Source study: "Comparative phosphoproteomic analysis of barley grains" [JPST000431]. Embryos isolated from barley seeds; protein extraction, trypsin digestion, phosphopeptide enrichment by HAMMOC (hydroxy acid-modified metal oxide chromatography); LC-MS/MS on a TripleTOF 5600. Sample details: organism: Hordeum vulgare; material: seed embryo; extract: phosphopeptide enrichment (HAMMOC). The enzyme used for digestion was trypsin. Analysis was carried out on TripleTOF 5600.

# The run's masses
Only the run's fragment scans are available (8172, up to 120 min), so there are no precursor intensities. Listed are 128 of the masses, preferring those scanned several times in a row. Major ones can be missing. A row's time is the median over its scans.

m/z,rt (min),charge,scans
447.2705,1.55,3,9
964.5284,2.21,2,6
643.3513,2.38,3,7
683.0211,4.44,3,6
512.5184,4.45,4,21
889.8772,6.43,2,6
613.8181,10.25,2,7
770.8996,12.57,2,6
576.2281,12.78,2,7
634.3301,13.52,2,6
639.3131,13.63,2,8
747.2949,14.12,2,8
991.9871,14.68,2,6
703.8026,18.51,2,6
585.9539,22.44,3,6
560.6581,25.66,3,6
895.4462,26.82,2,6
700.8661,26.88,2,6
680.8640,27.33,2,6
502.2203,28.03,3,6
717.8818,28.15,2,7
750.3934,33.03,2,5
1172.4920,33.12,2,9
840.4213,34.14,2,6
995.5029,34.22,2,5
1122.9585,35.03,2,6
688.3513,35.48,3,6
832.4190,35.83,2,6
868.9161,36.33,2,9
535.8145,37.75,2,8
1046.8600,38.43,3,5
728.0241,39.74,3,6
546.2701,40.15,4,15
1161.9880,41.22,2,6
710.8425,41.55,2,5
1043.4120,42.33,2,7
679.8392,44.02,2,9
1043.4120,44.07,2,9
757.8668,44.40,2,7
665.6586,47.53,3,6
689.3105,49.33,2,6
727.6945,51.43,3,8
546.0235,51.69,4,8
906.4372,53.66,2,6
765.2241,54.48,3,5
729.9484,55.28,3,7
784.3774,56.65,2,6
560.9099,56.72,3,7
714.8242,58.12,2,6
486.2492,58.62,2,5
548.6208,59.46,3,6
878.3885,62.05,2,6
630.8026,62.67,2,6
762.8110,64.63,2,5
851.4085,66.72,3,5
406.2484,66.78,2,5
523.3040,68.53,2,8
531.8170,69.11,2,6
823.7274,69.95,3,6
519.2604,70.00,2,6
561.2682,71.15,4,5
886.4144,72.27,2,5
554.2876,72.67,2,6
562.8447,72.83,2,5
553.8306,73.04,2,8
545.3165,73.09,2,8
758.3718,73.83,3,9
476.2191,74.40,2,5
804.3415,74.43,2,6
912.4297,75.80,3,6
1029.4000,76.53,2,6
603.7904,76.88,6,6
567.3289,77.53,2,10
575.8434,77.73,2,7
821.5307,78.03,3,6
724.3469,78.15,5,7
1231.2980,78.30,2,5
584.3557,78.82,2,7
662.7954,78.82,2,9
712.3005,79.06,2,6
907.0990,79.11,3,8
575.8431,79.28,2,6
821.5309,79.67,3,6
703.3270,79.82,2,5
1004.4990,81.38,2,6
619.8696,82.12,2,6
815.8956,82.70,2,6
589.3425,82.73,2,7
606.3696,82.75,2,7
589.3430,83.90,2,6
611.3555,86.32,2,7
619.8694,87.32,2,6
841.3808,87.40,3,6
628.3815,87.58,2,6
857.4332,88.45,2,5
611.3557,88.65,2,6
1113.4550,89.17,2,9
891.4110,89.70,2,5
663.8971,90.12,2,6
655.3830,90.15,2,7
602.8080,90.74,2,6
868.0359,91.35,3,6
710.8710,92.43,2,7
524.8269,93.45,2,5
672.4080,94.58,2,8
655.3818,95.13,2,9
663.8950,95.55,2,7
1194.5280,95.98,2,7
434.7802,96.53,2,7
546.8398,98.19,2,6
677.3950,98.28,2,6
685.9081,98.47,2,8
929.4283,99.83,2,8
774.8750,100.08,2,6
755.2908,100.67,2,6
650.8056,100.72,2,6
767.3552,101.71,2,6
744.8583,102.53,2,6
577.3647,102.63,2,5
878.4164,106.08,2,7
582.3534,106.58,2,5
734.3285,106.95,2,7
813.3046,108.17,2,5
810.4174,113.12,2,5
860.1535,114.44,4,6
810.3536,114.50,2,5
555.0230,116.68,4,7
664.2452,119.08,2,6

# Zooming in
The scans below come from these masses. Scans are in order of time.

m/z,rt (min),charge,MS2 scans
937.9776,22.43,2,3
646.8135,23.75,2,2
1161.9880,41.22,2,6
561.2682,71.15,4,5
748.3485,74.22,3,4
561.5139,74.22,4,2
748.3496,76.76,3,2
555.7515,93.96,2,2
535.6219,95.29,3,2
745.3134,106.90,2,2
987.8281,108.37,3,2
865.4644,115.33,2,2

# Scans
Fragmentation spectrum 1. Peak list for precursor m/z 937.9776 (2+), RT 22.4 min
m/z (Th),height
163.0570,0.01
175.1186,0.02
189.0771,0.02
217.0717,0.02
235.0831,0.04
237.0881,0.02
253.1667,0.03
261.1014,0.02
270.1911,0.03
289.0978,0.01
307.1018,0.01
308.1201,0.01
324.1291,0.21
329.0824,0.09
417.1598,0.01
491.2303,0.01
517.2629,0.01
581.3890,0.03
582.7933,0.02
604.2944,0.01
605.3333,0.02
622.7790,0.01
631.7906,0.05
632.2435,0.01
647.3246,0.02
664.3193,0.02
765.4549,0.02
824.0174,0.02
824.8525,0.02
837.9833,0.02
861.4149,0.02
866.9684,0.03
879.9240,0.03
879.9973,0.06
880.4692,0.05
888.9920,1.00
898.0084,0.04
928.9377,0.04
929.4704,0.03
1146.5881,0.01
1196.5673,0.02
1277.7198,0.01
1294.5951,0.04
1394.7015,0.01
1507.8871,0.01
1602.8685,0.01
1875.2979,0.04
Proposed peptide: LRLPTPSPSLSQQQS[Phospho]R (prob. 75%); alternatively LRLPTPSPS[Phospho]LSQQQSR (prob. 5%); alternatively LRLPTPSPSLS[Phospho]QQQSR (prob. 5%)
Localization is not certain.
Explained peaks for the first candidate: y(1) at 175.1186, b(2)-NH3 at 253.1667, b(2) at 270.1911, b(7) at 765.4549, precursor-H3PO4++ at 888.9920, precursor-NH3++ at 929.4704, b(12) at 1277.7198, y(11) at 1294.5951, y(13)-H3PO4 at 1394.7015, b(15)-H3PO4 at 1602.8685

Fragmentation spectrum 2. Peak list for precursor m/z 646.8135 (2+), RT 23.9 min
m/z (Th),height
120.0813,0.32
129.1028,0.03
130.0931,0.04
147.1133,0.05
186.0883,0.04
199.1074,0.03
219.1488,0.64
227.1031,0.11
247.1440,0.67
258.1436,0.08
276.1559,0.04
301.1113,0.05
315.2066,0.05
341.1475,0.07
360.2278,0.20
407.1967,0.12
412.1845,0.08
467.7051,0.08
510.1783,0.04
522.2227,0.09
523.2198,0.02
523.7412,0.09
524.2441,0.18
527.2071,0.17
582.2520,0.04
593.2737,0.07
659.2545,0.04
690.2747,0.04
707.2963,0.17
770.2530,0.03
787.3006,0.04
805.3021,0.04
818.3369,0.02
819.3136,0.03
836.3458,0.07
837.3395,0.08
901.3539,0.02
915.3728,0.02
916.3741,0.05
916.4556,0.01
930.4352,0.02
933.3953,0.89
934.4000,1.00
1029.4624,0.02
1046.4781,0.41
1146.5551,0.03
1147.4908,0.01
Proposed peptide: FVLPENADMEK (prob. 99%)
Explained peaks: Imm-F at 120.0813, y(1)-H2O at 129.1028, y(1) at 147.1133, int NA at 186.0883, int PE-CO at 199.1074, a(2) at 219.1488, int PE at 227.1031, b(2) at 247.1440, y(2)-H2O at 258.1436, y(2) at 276.1559, int PEN at 341.1475, b(3) at 360.2278, y(3) at 407.1967, int PENA at 412.1845, y(4) at 522.2227, y(9)++ at 523.7412, int PENAD at 527.2071, y(6)-NH3 at 690.2747, y(6) at 707.2963, y(7)-H2O at 818.3369, y(7)-NH3 at 819.3136, y(7) at 836.3458, y(8)-H2O at 915.3728, y(8)-NH3 at 916.3741, y(8) at 933.3953, y(8) isotope at 934.4000, y(9)-NH3 at 1029.4624, y(9) at 1046.4781

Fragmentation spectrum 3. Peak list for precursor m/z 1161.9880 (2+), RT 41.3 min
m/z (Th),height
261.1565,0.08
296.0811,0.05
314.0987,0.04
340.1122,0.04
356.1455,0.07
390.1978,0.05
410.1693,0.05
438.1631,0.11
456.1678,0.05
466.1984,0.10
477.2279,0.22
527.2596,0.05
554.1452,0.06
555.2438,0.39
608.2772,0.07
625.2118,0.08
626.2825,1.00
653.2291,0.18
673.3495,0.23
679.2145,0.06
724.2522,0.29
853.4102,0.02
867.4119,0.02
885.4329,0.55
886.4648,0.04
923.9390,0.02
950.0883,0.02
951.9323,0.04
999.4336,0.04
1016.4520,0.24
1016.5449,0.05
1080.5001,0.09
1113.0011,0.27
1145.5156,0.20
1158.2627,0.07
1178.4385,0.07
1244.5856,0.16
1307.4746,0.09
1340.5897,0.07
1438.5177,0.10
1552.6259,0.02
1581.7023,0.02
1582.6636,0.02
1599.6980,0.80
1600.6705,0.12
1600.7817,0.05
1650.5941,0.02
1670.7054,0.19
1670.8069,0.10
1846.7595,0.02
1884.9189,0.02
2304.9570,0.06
Proposed peptide: AAES[Phospho]DVAPEEVEMPDPVSENK (prob. 99%)
Explained peaks: y(2) at 261.1565, int PEE at 356.1455, y(3) at 390.1978, b(5)-H3PO4 at 456.1678, y(4) at 477.2279, b(5) at 554.1452, b(6)-H3PO4 at 555.2438, b(7)-H3PO4 at 626.2825, b(6) at 653.2291, y(6) at 673.3495, b(7) at 724.2522, y(8)-H2O at 867.4119, y(8) at 885.4329, y(9)-NH3 at 999.4336, y(9) at 1016.4520, b(11)-H3PO4 at 1080.5001, precursor-H3PO4++ at 1113.0011, y(10) at 1145.5156, b(11) at 1178.4385, y(11) at 1244.5856, b(13)-H3PO4 at 1340.5897, b(13) at 1438.5177, b(15)-H3PO4 at 1552.6259, y(14)-H2O at 1581.7023, y(14)-NH3 at 1582.6636, y(14) at 1599.6980, b(15) at 1650.5941, b(17) at 1846.7595

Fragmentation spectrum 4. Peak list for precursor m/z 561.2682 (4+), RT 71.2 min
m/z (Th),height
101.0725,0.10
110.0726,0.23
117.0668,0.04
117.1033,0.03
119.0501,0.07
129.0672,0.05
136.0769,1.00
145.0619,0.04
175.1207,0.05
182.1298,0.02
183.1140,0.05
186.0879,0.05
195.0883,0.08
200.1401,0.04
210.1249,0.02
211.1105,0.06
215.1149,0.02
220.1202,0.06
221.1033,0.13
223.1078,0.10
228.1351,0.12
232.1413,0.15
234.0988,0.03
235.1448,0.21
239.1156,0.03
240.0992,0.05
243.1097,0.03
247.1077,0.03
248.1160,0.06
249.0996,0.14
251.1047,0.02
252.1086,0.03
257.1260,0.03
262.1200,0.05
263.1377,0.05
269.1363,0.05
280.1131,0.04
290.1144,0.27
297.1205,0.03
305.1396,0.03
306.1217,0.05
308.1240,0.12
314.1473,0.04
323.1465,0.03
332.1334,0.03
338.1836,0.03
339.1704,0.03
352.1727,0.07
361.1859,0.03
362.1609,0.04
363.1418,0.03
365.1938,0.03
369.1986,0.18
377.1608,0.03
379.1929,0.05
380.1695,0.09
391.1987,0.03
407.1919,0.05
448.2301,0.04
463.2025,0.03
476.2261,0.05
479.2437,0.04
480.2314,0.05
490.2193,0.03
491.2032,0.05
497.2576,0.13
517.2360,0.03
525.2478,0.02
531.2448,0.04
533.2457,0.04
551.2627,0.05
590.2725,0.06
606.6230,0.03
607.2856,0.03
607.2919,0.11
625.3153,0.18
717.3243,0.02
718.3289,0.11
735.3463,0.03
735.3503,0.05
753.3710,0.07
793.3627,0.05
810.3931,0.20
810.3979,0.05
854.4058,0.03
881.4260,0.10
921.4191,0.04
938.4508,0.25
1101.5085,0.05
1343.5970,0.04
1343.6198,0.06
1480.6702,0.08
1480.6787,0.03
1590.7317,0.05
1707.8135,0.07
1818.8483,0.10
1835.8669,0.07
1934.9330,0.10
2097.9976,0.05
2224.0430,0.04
Proposed peptide: GSYVQVQHGGQYGAGQQQHGR (prob. 99%)
Explained peaks: int GA-CO at 101.0725, Imm-H at 110.0726, a(2) at 117.0668, int GA at 129.0672, Imm-Y at 136.0769, b(2) at 145.0619, y(1) at 175.1207, int GQ at 186.0879, int HG at 195.0883, int VQ-CO at 200.1401, y(2)-NH3 at 215.1149, int SY-CO at 223.1078, int VQ at 228.1351, y(2) at 232.1413, int YV-CO at 235.1448, int GGQ at 243.1097, int SY at 251.1047, int HGG at 252.1086, int QQ at 257.1260, int YV at 263.1377, b(3)-H2O at 290.1144, b(3) at 308.1240, int GQQ at 314.1473, int QHG at 323.1465, y(3)-NH3 at 352.1727, int VQH at 365.1938, y(3) at 369.1986, int QHGG at 380.1695, int YVQ at 391.1987, b(4) at 407.1919, y(4)-H2O at 479.2437, y(4)-NH3 at 480.2314, y(4) at 497.2576, b(5)-H2O at 517.2360, y(10)++ at 551.2627, y(5) at 625.3153, y(6) at 753.3710, y(7)-NH3 at 793.3627, y(7) at 810.3979, y(16)++ at 854.4058, y(8) at 881.4260, y(9)-NH3 at 921.4191, y(9) at 938.4508, y(10) at 1101.5085, y(13) at 1343.6198, y(14) at 1480.6787, y(16) at 1707.8135, y(17)-NH3 at 1818.8483, y(17) at 1835.8669, y(18) at 1934.9330, y(19) at 2097.9976

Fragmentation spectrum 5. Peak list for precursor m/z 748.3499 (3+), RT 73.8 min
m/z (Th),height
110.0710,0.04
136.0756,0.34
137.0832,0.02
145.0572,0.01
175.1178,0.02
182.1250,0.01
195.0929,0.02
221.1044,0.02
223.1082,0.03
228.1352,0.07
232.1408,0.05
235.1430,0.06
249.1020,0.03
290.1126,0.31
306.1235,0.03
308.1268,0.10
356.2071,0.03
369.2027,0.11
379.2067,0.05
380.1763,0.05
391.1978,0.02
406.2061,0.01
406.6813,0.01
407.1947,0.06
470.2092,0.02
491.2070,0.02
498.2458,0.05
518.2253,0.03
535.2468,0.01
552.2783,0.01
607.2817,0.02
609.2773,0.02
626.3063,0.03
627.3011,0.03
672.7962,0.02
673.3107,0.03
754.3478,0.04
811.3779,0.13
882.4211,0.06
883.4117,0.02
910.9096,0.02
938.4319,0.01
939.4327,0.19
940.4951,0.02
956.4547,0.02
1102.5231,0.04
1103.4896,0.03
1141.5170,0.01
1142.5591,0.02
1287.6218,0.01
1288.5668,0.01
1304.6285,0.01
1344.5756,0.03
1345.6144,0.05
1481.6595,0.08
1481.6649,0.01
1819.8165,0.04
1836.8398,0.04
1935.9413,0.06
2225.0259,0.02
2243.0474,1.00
Against scan 4, the neutral mass is about 0.98 Da heavier. The peaks in common include that scan's b(3), b(4), y(1), y(2) and y(3). Moved by the same mass: scan 4's y(4) to 498.2458, y(5) to 626.3063, y(6) to 754.3478, y(7) to 811.3779, y(8) to 882.4211.
Proposed peptide: GSYVQVQHGGQYGAGQQQ[Deamidated]HGR (prob. 95%)
Explained peaks: Imm-H at 110.0710, Imm-Y at 136.0756, y(1) at 175.1178, int VQ at 228.1352, y(2) at 232.1408, b(3)-H2O at 290.1126, b(3) at 308.1268, y(3) at 369.2027, int YVQ at 391.1978, b(4) at 407.1947, y(4) at 498.2458, b(5)-NH3 at 518.2253, b(5) at 535.2468, y(11)-NH3++ at 607.2817, y(5)-NH3 at 609.2773, y(5) at 626.3063, y(13)++ at 672.7962, y(6) at 754.3478, y(7) at 811.3779, y(8) at 882.4211, b(9)-H2O at 938.4319, y(9) at 939.4327, b(9) at 956.4547, y(10) at 1102.5231, b(11) at 1141.5170, b(13)-NH3 at 1344.5756, y(14) at 1481.6649, y(17)-NH3 at 1819.8165, y(17) at 1836.8398, y(18) at 1935.9413, precursor at 2243.0474

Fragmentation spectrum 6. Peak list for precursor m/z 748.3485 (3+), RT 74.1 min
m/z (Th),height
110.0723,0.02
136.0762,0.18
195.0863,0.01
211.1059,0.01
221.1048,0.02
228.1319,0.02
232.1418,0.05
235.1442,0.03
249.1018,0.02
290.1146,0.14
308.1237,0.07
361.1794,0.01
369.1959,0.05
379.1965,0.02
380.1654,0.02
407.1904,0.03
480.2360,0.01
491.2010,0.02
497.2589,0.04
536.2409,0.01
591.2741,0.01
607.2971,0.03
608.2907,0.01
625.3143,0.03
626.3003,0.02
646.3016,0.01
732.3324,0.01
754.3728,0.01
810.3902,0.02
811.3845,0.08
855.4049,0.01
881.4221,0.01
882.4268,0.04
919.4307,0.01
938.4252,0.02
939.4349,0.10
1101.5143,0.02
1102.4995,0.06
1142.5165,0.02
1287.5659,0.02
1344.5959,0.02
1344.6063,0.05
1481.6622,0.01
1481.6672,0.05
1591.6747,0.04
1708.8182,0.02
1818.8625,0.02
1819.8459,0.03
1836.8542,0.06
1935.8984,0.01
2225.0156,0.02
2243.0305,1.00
The same precursor as scan 5 and at about the same time. A modification may sit on another residue here, which would move the fragments between the two sites. The peaks in common include that scan's y(2), y(3), y(7), y(8), y(9), y(10), y(14) and y(17).
Proposed peptide: GSYVQVQHGGQYGAGQ[Deamidated]QQHGR (prob. 65%); alternatively GSYVQVQHGGQYGAGQQ[Deamidated]QHGR (prob. 25%)
Localization is not certain.
Explained peaks for the first candidate: Imm-H at 110.0723, Imm-Y at 136.0762, int HG at 195.0863, int VQ at 228.1319, y(2) at 232.1418, b(3)-H2O at 290.1146, b(3) at 308.1237, y(3) at 369.1959, a(4) at 379.1965, int QHGG at 380.1654, b(4) at 407.1904, y(4)-NH3 at 480.2360, y(4) at 497.2589, y(5)-NH3 at 608.2907, y(5) at 625.3143, y(6) at 754.3728, y(7) at 811.3845, b(8)-H2O at 881.4221, y(8) at 882.4268, y(9) at 939.4349, y(10) at 1102.4995, y(12) at 1287.5659, b(13)-NH3 at 1344.5959, y(13) at 1344.6063, y(14) at 1481.6622, y(16) at 1708.8182, y(17)-NH3 at 1819.8459, y(17) at 1836.8542, y(18) at 1935.8984, precursor at 2243.0305

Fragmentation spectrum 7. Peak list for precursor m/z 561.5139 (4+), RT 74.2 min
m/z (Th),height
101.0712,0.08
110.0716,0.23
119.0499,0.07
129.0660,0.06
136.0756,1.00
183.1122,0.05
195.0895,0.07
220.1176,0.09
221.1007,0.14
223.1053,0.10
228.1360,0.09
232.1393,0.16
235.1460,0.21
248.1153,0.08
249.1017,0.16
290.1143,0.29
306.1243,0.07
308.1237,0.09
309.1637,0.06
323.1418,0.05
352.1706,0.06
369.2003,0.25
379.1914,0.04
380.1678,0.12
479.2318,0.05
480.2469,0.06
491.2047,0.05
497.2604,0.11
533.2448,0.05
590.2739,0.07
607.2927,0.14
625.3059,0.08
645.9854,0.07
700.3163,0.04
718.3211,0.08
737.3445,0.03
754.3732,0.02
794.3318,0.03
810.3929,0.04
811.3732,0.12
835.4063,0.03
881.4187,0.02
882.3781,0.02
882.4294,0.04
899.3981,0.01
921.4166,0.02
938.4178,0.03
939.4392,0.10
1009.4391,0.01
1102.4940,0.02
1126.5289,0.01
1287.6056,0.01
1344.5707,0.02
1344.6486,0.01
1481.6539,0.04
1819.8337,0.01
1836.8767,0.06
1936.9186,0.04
Same neutral mass as scan 5, at another charge. A modification may sit on another residue here, which would move the fragments between the two sites. Recurring here: that scan's b(3), y(2), y(3), y(7), y(8), y(9), y(14) and y(17).
Proposed peptide: GSYVQVQHGGQYGAGQ[Deamidated]QQHGR (prob. 75%); alternatively GSYVQVQHGGQYGAGQQ[Deamidated]QHGR (prob. 20%)
Localization is not certain.
Explained peaks for the first candidate: Imm-Q at 101.0712, Imm-H at 110.0716, int GA at 129.0660, Imm-Y at 136.0756, int HG at 195.0895, int VQ at 228.1360, y(2) at 232.1393, b(3)-H2O at 290.1143, b(3) at 308.1237, y(3)-NH3 at 352.1706, y(3) at 369.2003, int QHGG at 380.1678, y(4) at 497.2604, y(5) at 625.3059, y(18)+++ at 645.9854, y(6)-NH3 at 737.3445, y(6) at 754.3732, y(7) at 811.3732, b(8)-H2O at 881.4187, y(8) at 882.4294, y(9) at 939.4392, y(10) at 1102.4940, y(12) at 1287.6056, b(13)-NH3 at 1344.5707, y(14) at 1481.6539, y(17)-NH3 at 1819.8337, y(17) at 1836.8767

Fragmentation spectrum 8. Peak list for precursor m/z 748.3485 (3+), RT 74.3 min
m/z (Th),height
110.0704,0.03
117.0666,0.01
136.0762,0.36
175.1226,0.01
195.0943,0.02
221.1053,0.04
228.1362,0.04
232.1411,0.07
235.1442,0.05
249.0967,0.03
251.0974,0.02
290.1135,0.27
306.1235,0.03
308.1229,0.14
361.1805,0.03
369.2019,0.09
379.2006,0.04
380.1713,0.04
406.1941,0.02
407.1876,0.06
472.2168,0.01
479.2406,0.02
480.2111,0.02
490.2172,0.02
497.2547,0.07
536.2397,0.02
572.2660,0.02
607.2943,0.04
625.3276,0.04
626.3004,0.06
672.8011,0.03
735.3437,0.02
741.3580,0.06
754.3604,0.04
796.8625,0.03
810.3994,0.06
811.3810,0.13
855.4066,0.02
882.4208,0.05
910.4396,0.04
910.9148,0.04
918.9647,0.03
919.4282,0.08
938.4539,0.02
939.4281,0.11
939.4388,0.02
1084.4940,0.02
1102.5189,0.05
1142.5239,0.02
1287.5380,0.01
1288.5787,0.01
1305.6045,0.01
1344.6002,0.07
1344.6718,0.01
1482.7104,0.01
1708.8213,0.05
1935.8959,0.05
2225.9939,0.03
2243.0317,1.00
The same precursor as scan 5. A modification may sit on another residue here, which would move the fragments between the two sites. Recurring here: that scan's y(3), y(5), y(6), y(7), y(8), y(9), y(10) and y(13)++.
Proposed peptide: GSYVQVQHGGQYGAGQQ[Deamidated]QHGR (prob. 80%); alternatively GSYVQVQHGGQYGAGQ[Deamidated]QQHGR (prob. 15%)
Localization is not certain.
Explained peaks for the first candidate: Imm-H at 110.0704, a(2) at 117.0666, Imm-Y at 136.0762, int VQ at 228.1362, y(2) at 232.1411, b(3)-H2O at 290.1135, b(3) at 308.1229, y(3) at 369.2019, a(4) at 379.2006, y(7)++ at 406.1941, b(4) at 407.1876, y(4) at 497.2547, y(5) at 626.3004, y(13)++ at 672.8011, y(6) at 754.3604, y(15)-NH3++ at 796.8625, y(7) at 811.3810, y(8) at 882.4208, b(9)-H2O at 938.4539, b(9)-NH3 at 939.4281, y(9) at 939.4388, y(20)-H2O++ at 1084.4940, y(10) at 1102.5189, y(13) at 1344.6002, y(16) at 1708.8213, y(18) at 1935.8959, precursor at 2243.0317

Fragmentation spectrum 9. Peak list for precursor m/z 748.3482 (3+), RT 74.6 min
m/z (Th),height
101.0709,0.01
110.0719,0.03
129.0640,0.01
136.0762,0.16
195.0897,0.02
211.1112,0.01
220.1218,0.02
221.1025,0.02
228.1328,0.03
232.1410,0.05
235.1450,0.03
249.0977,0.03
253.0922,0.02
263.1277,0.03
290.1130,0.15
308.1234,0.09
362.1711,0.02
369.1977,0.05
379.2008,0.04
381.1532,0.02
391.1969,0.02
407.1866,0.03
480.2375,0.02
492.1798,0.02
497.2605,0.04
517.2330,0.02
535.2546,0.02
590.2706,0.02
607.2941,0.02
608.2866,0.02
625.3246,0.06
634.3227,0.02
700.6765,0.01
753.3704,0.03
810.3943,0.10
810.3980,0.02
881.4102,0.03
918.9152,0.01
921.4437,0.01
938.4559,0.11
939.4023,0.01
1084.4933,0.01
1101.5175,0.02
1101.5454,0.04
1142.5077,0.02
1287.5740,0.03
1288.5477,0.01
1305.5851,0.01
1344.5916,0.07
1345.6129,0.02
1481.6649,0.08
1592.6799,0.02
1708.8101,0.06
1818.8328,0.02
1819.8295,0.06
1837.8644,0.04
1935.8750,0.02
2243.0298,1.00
The same precursor as scan 5. A modification may sit on another residue here, which would move the fragments between the two sites. Recurring here: scan 5's b(3), b(4), b(5), y(2), y(3) and y(14).
Proposed peptide: GSYVQVQHGGQ[Deamidated]YGAGQQQHGR (prob. 95%)
Explained peaks: Imm-Q at 101.0709, Imm-H at 110.0719, Imm-Y at 136.0762, int HG at 195.0897, int VQ at 228.1328, y(2) at 232.1410, b(3)-H2O at 290.1130, b(3) at 308.1234, y(3) at 369.1977, int HGGQ[Deamidated] at 381.1532, int YVQ at 391.1969, b(4) at 407.1866, y(4)-NH3 at 480.2375, y(4) at 497.2605, b(5)-H2O at 517.2330, b(5) at 535.2546, y(5)-NH3 at 608.2866, y(5) at 625.3246, b(6) at 634.3227, y(6) at 753.3704, y(7) at 810.3980, b(8)-H2O at 881.4102, y(17)++ at 918.9152, y(9)-NH3 at 921.4437, y(9) at 938.4559, y(10)-NH3 at 1084.4933, y(10) at 1101.5175, b(11) at 1142.5077, y(12) at 1287.5740, b(12)-NH3 at 1288.5477, b(12) at 1305.5851, y(13) at 1344.5916, y(14) at 1481.6649, y(15)-NH3 at 1592.6799, y(16) at 1708.8101, y(17)-NH3 at 1819.8295, precursor at 2243.0298

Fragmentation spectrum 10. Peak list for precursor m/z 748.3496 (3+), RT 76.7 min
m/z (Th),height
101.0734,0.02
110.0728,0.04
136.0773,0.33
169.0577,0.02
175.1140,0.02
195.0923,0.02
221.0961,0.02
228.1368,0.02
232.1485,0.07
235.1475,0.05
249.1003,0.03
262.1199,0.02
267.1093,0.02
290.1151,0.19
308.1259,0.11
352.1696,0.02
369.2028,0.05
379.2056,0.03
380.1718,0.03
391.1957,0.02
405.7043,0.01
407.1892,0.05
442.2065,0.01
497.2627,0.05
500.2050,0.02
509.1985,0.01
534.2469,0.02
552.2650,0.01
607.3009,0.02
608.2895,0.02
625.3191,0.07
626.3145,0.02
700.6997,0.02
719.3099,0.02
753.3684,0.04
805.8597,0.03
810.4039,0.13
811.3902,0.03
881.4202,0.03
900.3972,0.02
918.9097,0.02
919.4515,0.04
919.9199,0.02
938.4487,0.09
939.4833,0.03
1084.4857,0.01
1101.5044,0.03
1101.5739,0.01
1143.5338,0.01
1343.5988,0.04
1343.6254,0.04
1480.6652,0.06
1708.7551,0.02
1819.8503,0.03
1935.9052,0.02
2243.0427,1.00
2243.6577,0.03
Same precursor as scan 5, but 3 min later. A modification may sit on another residue here, which would move the fragments between the two sites. Recurring here: scan 5's b(3), b(4), y(3) and y(18).
Proposed peptide: GSYVQVQ[Deamidated]HGGQYGAGQQQHGR (prob. 55%); alternatively GSYVQ[Deamidated]VQHGGQYGAGQQQHGR (prob. 40%)
Localization is not certain.
Explained peaks for the first candidate: Imm-H at 110.0728, Imm-Y at 136.0773, int Q[Deamidated]H at 267.1093, b(3)-H2O at 290.1151, b(3) at 308.1259, y(3)-NH3 at 352.1696, y(3) at 369.2028, int YVQ at 391.1957, y(7)++ at 405.7043, b(4) at 407.1892, b(8)-NH3++ at 442.2065, y(4) at 497.2627, y(5)-NH3 at 608.2895, y(5) at 625.3191, y(6) at 753.3684, y(7) at 810.4039, y(8) at 881.4202, y(17)++ at 918.9097, y(9) at 938.4487, y(10)-NH3 at 1084.4857, y(10) at 1101.5044, y(13) at 1343.6254, y(14) at 1480.6652, y(16) at 1708.7551, y(17)-NH3 at 1819.8503, y(18) at 1935.9052

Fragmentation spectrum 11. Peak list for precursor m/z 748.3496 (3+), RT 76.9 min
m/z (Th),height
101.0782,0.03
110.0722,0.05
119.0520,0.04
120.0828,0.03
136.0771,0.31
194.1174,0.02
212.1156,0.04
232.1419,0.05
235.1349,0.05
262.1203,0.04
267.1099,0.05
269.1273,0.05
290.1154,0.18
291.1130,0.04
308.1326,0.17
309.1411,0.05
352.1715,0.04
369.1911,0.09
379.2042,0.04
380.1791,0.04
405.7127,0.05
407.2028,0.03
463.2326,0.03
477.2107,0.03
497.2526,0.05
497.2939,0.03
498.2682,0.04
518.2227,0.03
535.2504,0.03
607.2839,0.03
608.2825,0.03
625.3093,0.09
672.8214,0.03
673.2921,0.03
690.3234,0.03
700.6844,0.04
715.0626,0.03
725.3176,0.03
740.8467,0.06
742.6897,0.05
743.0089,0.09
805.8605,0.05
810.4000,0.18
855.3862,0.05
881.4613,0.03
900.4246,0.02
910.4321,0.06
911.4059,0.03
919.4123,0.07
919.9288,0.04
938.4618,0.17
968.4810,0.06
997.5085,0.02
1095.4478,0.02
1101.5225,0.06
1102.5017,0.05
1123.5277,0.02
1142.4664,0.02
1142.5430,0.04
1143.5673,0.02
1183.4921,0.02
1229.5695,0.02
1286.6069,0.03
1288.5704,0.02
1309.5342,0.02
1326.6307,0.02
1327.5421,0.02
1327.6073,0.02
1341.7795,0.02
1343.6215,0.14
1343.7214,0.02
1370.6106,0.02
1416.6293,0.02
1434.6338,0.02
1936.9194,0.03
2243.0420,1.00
The same precursor as scan 9, but 2 min later. A modification may sit on another residue here, which would move the fragments between the two sites. The peaks in common include that scan's b(5), y(2), y(4), y(5), y(7), y(9) and y(10).
Proposed peptide: GSYVQVQ[Deamidated]HGGQYGAGQQQHGR (prob. 85%); alternatively GSYVQ[Deamidated]VQHGGQYGAGQQQHGR (prob. 10%)
Localization is not certain.
Explained peaks for the first candidate: Imm-H at 110.0722, Imm-Y at 136.0771, y(2) at 232.1419, b(3)-H2O at 290.1154, y(3)-NH3 at 352.1715, y(4) at 497.2526, b(5)-NH3 at 518.2227, b(5) at 535.2504, y(5)-NH3 at 608.2825, y(5) at 625.3093, b(13)-NH3++ at 673.2921, y(14)++ at 740.8467, y(7) at 810.4000, b(8) at 900.4246, y(17)-NH3++ at 910.4321, y(9) at 938.4618, y(18)++ at 968.4810, y(10) at 1101.5225, b(11) at 1142.5430, y(11) at 1229.5695, y(12) at 1286.6069, b(12)-NH3 at 1288.5704, y(13) at 1343.6215, b(14)-NH3 at 1416.6293, precursor at 2243.0420

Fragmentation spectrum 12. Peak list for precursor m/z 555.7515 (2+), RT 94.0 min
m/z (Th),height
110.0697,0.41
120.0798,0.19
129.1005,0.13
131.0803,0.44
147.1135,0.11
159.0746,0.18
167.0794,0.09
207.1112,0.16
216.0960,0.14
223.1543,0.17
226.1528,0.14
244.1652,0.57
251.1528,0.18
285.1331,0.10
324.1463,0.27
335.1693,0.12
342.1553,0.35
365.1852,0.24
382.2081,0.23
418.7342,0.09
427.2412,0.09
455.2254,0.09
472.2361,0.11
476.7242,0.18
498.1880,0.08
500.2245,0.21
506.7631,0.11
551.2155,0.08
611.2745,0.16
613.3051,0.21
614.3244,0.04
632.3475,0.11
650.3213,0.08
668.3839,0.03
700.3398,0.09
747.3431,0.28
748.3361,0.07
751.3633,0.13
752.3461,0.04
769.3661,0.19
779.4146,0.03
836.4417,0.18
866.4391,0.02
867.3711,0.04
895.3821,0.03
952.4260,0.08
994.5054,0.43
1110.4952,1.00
Proposed peptide: SAGFHLSS[Phospho]PK (prob. 99%)
Explained peaks: Imm-H at 110.0697, Imm-F at 120.0798, y(1)-H2O at 129.1005, a(2) at 131.0803, y(1) at 147.1135, b(2) at 159.0746, b(3) at 216.0960, y(2)-H2O at 226.1528, y(2) at 244.1652, int FH at 285.1331, int GFH at 342.1553, y(8)++ at 476.7242, y(4) at 498.1880, b(5) at 500.2245, precursor-H3PO4++ at 506.7631, y(5) at 611.2745, b(6) at 613.3051, b(7) at 700.3398, y(6) at 748.3361, b(8)-H3PO4 at 769.3661, y(8) at 952.4260, precursor at 1110.4952

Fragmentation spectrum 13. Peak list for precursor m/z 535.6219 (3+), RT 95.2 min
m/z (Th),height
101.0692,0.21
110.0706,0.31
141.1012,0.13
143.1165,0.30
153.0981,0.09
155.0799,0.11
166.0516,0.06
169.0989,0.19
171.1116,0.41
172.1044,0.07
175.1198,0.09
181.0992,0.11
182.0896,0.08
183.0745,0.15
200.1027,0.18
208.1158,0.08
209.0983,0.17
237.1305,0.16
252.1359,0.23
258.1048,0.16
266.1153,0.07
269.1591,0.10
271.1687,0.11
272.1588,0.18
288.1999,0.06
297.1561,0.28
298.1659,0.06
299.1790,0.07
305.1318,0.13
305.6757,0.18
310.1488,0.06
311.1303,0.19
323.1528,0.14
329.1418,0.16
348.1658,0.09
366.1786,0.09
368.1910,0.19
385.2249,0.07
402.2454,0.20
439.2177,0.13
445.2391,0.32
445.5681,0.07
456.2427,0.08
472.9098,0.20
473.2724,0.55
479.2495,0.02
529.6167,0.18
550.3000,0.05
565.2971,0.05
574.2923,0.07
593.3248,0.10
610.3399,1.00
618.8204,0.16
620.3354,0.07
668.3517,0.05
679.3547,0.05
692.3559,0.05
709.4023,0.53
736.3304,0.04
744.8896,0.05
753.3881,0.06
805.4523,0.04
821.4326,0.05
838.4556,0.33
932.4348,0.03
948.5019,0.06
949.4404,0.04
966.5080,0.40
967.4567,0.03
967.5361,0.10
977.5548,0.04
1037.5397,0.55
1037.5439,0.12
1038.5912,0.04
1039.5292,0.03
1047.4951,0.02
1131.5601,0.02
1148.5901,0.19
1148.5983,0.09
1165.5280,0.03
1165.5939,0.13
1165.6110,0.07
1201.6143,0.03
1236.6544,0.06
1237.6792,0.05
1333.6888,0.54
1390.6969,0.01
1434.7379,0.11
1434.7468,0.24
Proposed peptide: VATPAQAQEVHANLR (prob. 99%)
Explained peaks: Imm-Q at 101.0692, Imm-H at 110.0706, a(2) at 143.1165, b(2) at 171.1116, y(1) at 175.1198, int AQ at 200.1027, b(3) at 272.1588, y(2) at 288.1999, y(5)-NH3++ at 297.1561, y(5)++ at 305.6757, int AQE at 329.1418, int EVH-H2O at 348.1658, int EVH at 366.1786, int PAQA at 368.1910, y(3)-NH3 at 385.2249, y(3) at 402.2454, y(12)+++ at 445.2391, precursor-H2O+++ at 529.6167, b(6)-H2O at 550.3000, y(10)-H2O++ at 574.2923, y(5)-NH3 at 593.3248, y(5) at 610.3399, y(11)++ at 618.8204, y(6) at 709.4023, y(14)-NH3++ at 744.8896, y(14)++ at 753.3881, y(7)-NH3 at 821.4326, y(7) at 838.4556, y(8)-H2O at 948.5019, y(8) at 966.5080, y(9) at 1037.5439, y(10)-NH3 at 1148.5901, y(10) at 1165.6110, y(11) at 1236.6544, y(12) at 1333.6888, y(13) at 1434.7468

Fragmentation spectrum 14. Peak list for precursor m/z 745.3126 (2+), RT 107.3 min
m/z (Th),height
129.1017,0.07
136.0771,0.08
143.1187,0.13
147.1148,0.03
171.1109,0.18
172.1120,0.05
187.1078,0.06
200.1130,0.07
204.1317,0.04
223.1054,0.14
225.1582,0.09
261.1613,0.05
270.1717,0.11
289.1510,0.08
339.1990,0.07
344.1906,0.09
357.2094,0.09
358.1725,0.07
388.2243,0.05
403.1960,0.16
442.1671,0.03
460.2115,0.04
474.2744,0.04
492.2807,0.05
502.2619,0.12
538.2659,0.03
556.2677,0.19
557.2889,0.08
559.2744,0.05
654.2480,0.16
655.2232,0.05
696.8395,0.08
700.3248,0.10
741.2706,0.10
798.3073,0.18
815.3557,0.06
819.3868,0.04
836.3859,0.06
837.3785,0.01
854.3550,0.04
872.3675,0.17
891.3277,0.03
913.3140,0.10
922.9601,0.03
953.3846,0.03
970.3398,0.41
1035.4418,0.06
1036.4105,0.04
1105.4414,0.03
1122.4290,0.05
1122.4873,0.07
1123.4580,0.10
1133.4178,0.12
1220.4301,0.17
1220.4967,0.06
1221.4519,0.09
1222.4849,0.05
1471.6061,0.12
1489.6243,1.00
Proposed peptide: GLVSYGDGSPDS[Phospho]AGK (prob. 99%)
Explained peaks: y(1)-H2O at 129.1017, Imm-Y at 136.0771, a(2) at 143.1187, y(1) at 147.1148, b(2) at 171.1109, b(2) isotope at 172.1120, y(2)-NH3 at 187.1078, y(2) at 204.1317, b(4)-H2O at 339.1990, y(4)-H3PO4 at 344.1906, b(4) at 357.2094, y(4) at 442.1671, b(5)-H2O at 502.2619, y(6)-H3PO4 at 556.2677, b(6)-H2O at 559.2744, y(6) at 654.2480, y(8)-H3PO4 at 700.3248, y(7) at 741.2706, y(8) at 798.3073, y(9)-H3PO4 at 815.3557, b(9) at 836.3859, y(10)-H3PO4 at 872.3675, y(9) at 913.3140, y(10) at 970.3398, y(11)-H3PO4 at 1035.4418, y(12)-H3PO4 at 1122.4873, y(11) at 1133.4178, y(12) at 1220.4301

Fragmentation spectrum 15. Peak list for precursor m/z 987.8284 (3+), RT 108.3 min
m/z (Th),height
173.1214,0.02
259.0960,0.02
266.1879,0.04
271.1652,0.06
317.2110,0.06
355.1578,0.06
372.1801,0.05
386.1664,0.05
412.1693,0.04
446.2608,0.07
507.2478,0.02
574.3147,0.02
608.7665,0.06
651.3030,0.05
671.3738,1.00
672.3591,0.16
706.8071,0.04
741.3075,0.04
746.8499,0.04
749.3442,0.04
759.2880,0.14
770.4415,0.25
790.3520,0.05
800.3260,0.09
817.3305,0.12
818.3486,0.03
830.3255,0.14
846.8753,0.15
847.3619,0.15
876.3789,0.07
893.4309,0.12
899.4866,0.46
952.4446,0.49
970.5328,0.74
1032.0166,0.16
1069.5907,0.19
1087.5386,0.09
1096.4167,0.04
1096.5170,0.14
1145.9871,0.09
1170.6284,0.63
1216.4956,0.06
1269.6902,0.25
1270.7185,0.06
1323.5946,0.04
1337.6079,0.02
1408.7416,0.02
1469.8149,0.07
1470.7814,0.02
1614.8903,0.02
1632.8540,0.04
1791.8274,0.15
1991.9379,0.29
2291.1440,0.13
Proposed peptide: RNDEEDAKEELYSLVTVAEVPQEGLK (prob. 99%)
Explained peaks: int PQE at 355.1578, y(4) at 446.2608, y(5) at 574.3147, b(10)++ at 608.7665, y(6) at 671.3738, b(6) at 759.2880, y(7) at 770.4415, b(13)++ at 790.3520, b(7) at 830.3255, b(14)++ at 846.8753, y(8) at 899.4866, y(9) at 970.5328, b(18)++ at 1032.0166, y(10) at 1069.5907, b(19)++ at 1096.5170, y(11) at 1170.6284, b(10) at 1216.4956, y(12) at 1269.6902, y(14) at 1469.8149, y(15)-H2O at 1614.8903, y(15) at 1632.8540, b(15) at 1791.8274, b(17) at 1991.9379, b(20) at 2291.1440

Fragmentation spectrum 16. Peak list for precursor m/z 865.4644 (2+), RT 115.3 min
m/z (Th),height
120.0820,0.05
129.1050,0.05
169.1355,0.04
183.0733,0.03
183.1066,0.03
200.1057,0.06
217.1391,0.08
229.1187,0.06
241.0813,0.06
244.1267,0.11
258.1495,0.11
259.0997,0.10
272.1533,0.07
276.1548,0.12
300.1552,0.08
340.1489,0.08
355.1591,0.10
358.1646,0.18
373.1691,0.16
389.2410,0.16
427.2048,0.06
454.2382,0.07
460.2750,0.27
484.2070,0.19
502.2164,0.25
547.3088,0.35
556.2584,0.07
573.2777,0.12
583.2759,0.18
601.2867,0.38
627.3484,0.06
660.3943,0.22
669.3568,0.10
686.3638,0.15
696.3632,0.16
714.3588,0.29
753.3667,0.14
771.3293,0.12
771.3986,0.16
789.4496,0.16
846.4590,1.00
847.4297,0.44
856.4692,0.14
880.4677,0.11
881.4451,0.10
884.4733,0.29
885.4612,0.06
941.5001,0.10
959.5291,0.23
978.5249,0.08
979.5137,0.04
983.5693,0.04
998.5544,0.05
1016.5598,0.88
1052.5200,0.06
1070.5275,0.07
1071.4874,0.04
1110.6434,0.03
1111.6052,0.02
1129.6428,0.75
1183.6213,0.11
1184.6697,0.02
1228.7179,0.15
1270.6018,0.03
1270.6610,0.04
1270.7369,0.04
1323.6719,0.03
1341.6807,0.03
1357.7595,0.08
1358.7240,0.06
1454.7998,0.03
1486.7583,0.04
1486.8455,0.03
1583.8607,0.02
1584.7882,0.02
Proposed peptide: SGVEEVLGLGELSALEK (prob. 99%)
Explained peaks: int VE at 229.1187, b(3) at 244.1267, y(2)-H2O at 258.1495, y(2) at 276.1548, int LGE at 300.1552, b(4)-H2O at 355.1591, b(4) at 373.1691, y(3) at 389.2410, y(4) at 460.2750, b(5)-H2O at 484.2070, b(5) at 502.2164, y(5) at 547.3088, b(6)-H2O at 583.2759, b(6) at 601.2867, y(6) at 660.3943, b(7)-H2O at 696.3632, b(7) at 714.3588, b(8)-H2O at 753.3667, b(8) at 771.3986, y(7) at 789.4496, y(8) at 846.4590, precursor-H2O++ at 856.4692, b(9) at 884.4733, b(10) at 941.5001, y(9) at 959.5291, y(10)-H2O at 998.5544, y(10) at 1016.5598, b(11)-H2O at 1052.5200, b(11) at 1070.5275, y(11) at 1129.6428, b(12) at 1183.6213, y(12) at 1228.7179, b(13) at 1270.6610, b(14)-H2O at 1323.6719, b(14) at 1341.6807, y(13) at 1357.7595, b(15) at 1454.7998

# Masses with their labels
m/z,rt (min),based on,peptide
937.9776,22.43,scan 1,LRLPTPSPSLSQQQS[Phospho]R (site uncertain)
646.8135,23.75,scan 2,FVLPENADMEK
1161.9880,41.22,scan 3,AAES[Phospho]DVAPEEVEMPDPVSENK
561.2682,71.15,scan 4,GSYVQVQHGGQYGAGQQQHGR
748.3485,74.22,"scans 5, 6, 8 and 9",GSYVQVQHGGQYGAGQQQ[Deamidated]HGR
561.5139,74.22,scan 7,GSYVQVQHGGQYGAGQ[Deamidated]QQHGR (site uncertain)
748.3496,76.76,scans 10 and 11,GSYVQVQ[Deamidated]HGGQYGAGQQQHGR (site uncertain)
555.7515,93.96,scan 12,SAGFHLSS[Phospho]PK
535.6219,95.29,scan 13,VATPAQAQEVHANLR
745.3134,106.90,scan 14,GLVSYGDGSPDS[Phospho]AGK
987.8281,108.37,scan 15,RNDEEDAKEELYSLVTVAEVPQEGLK
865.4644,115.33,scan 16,SGVEEVLGLGELSALEK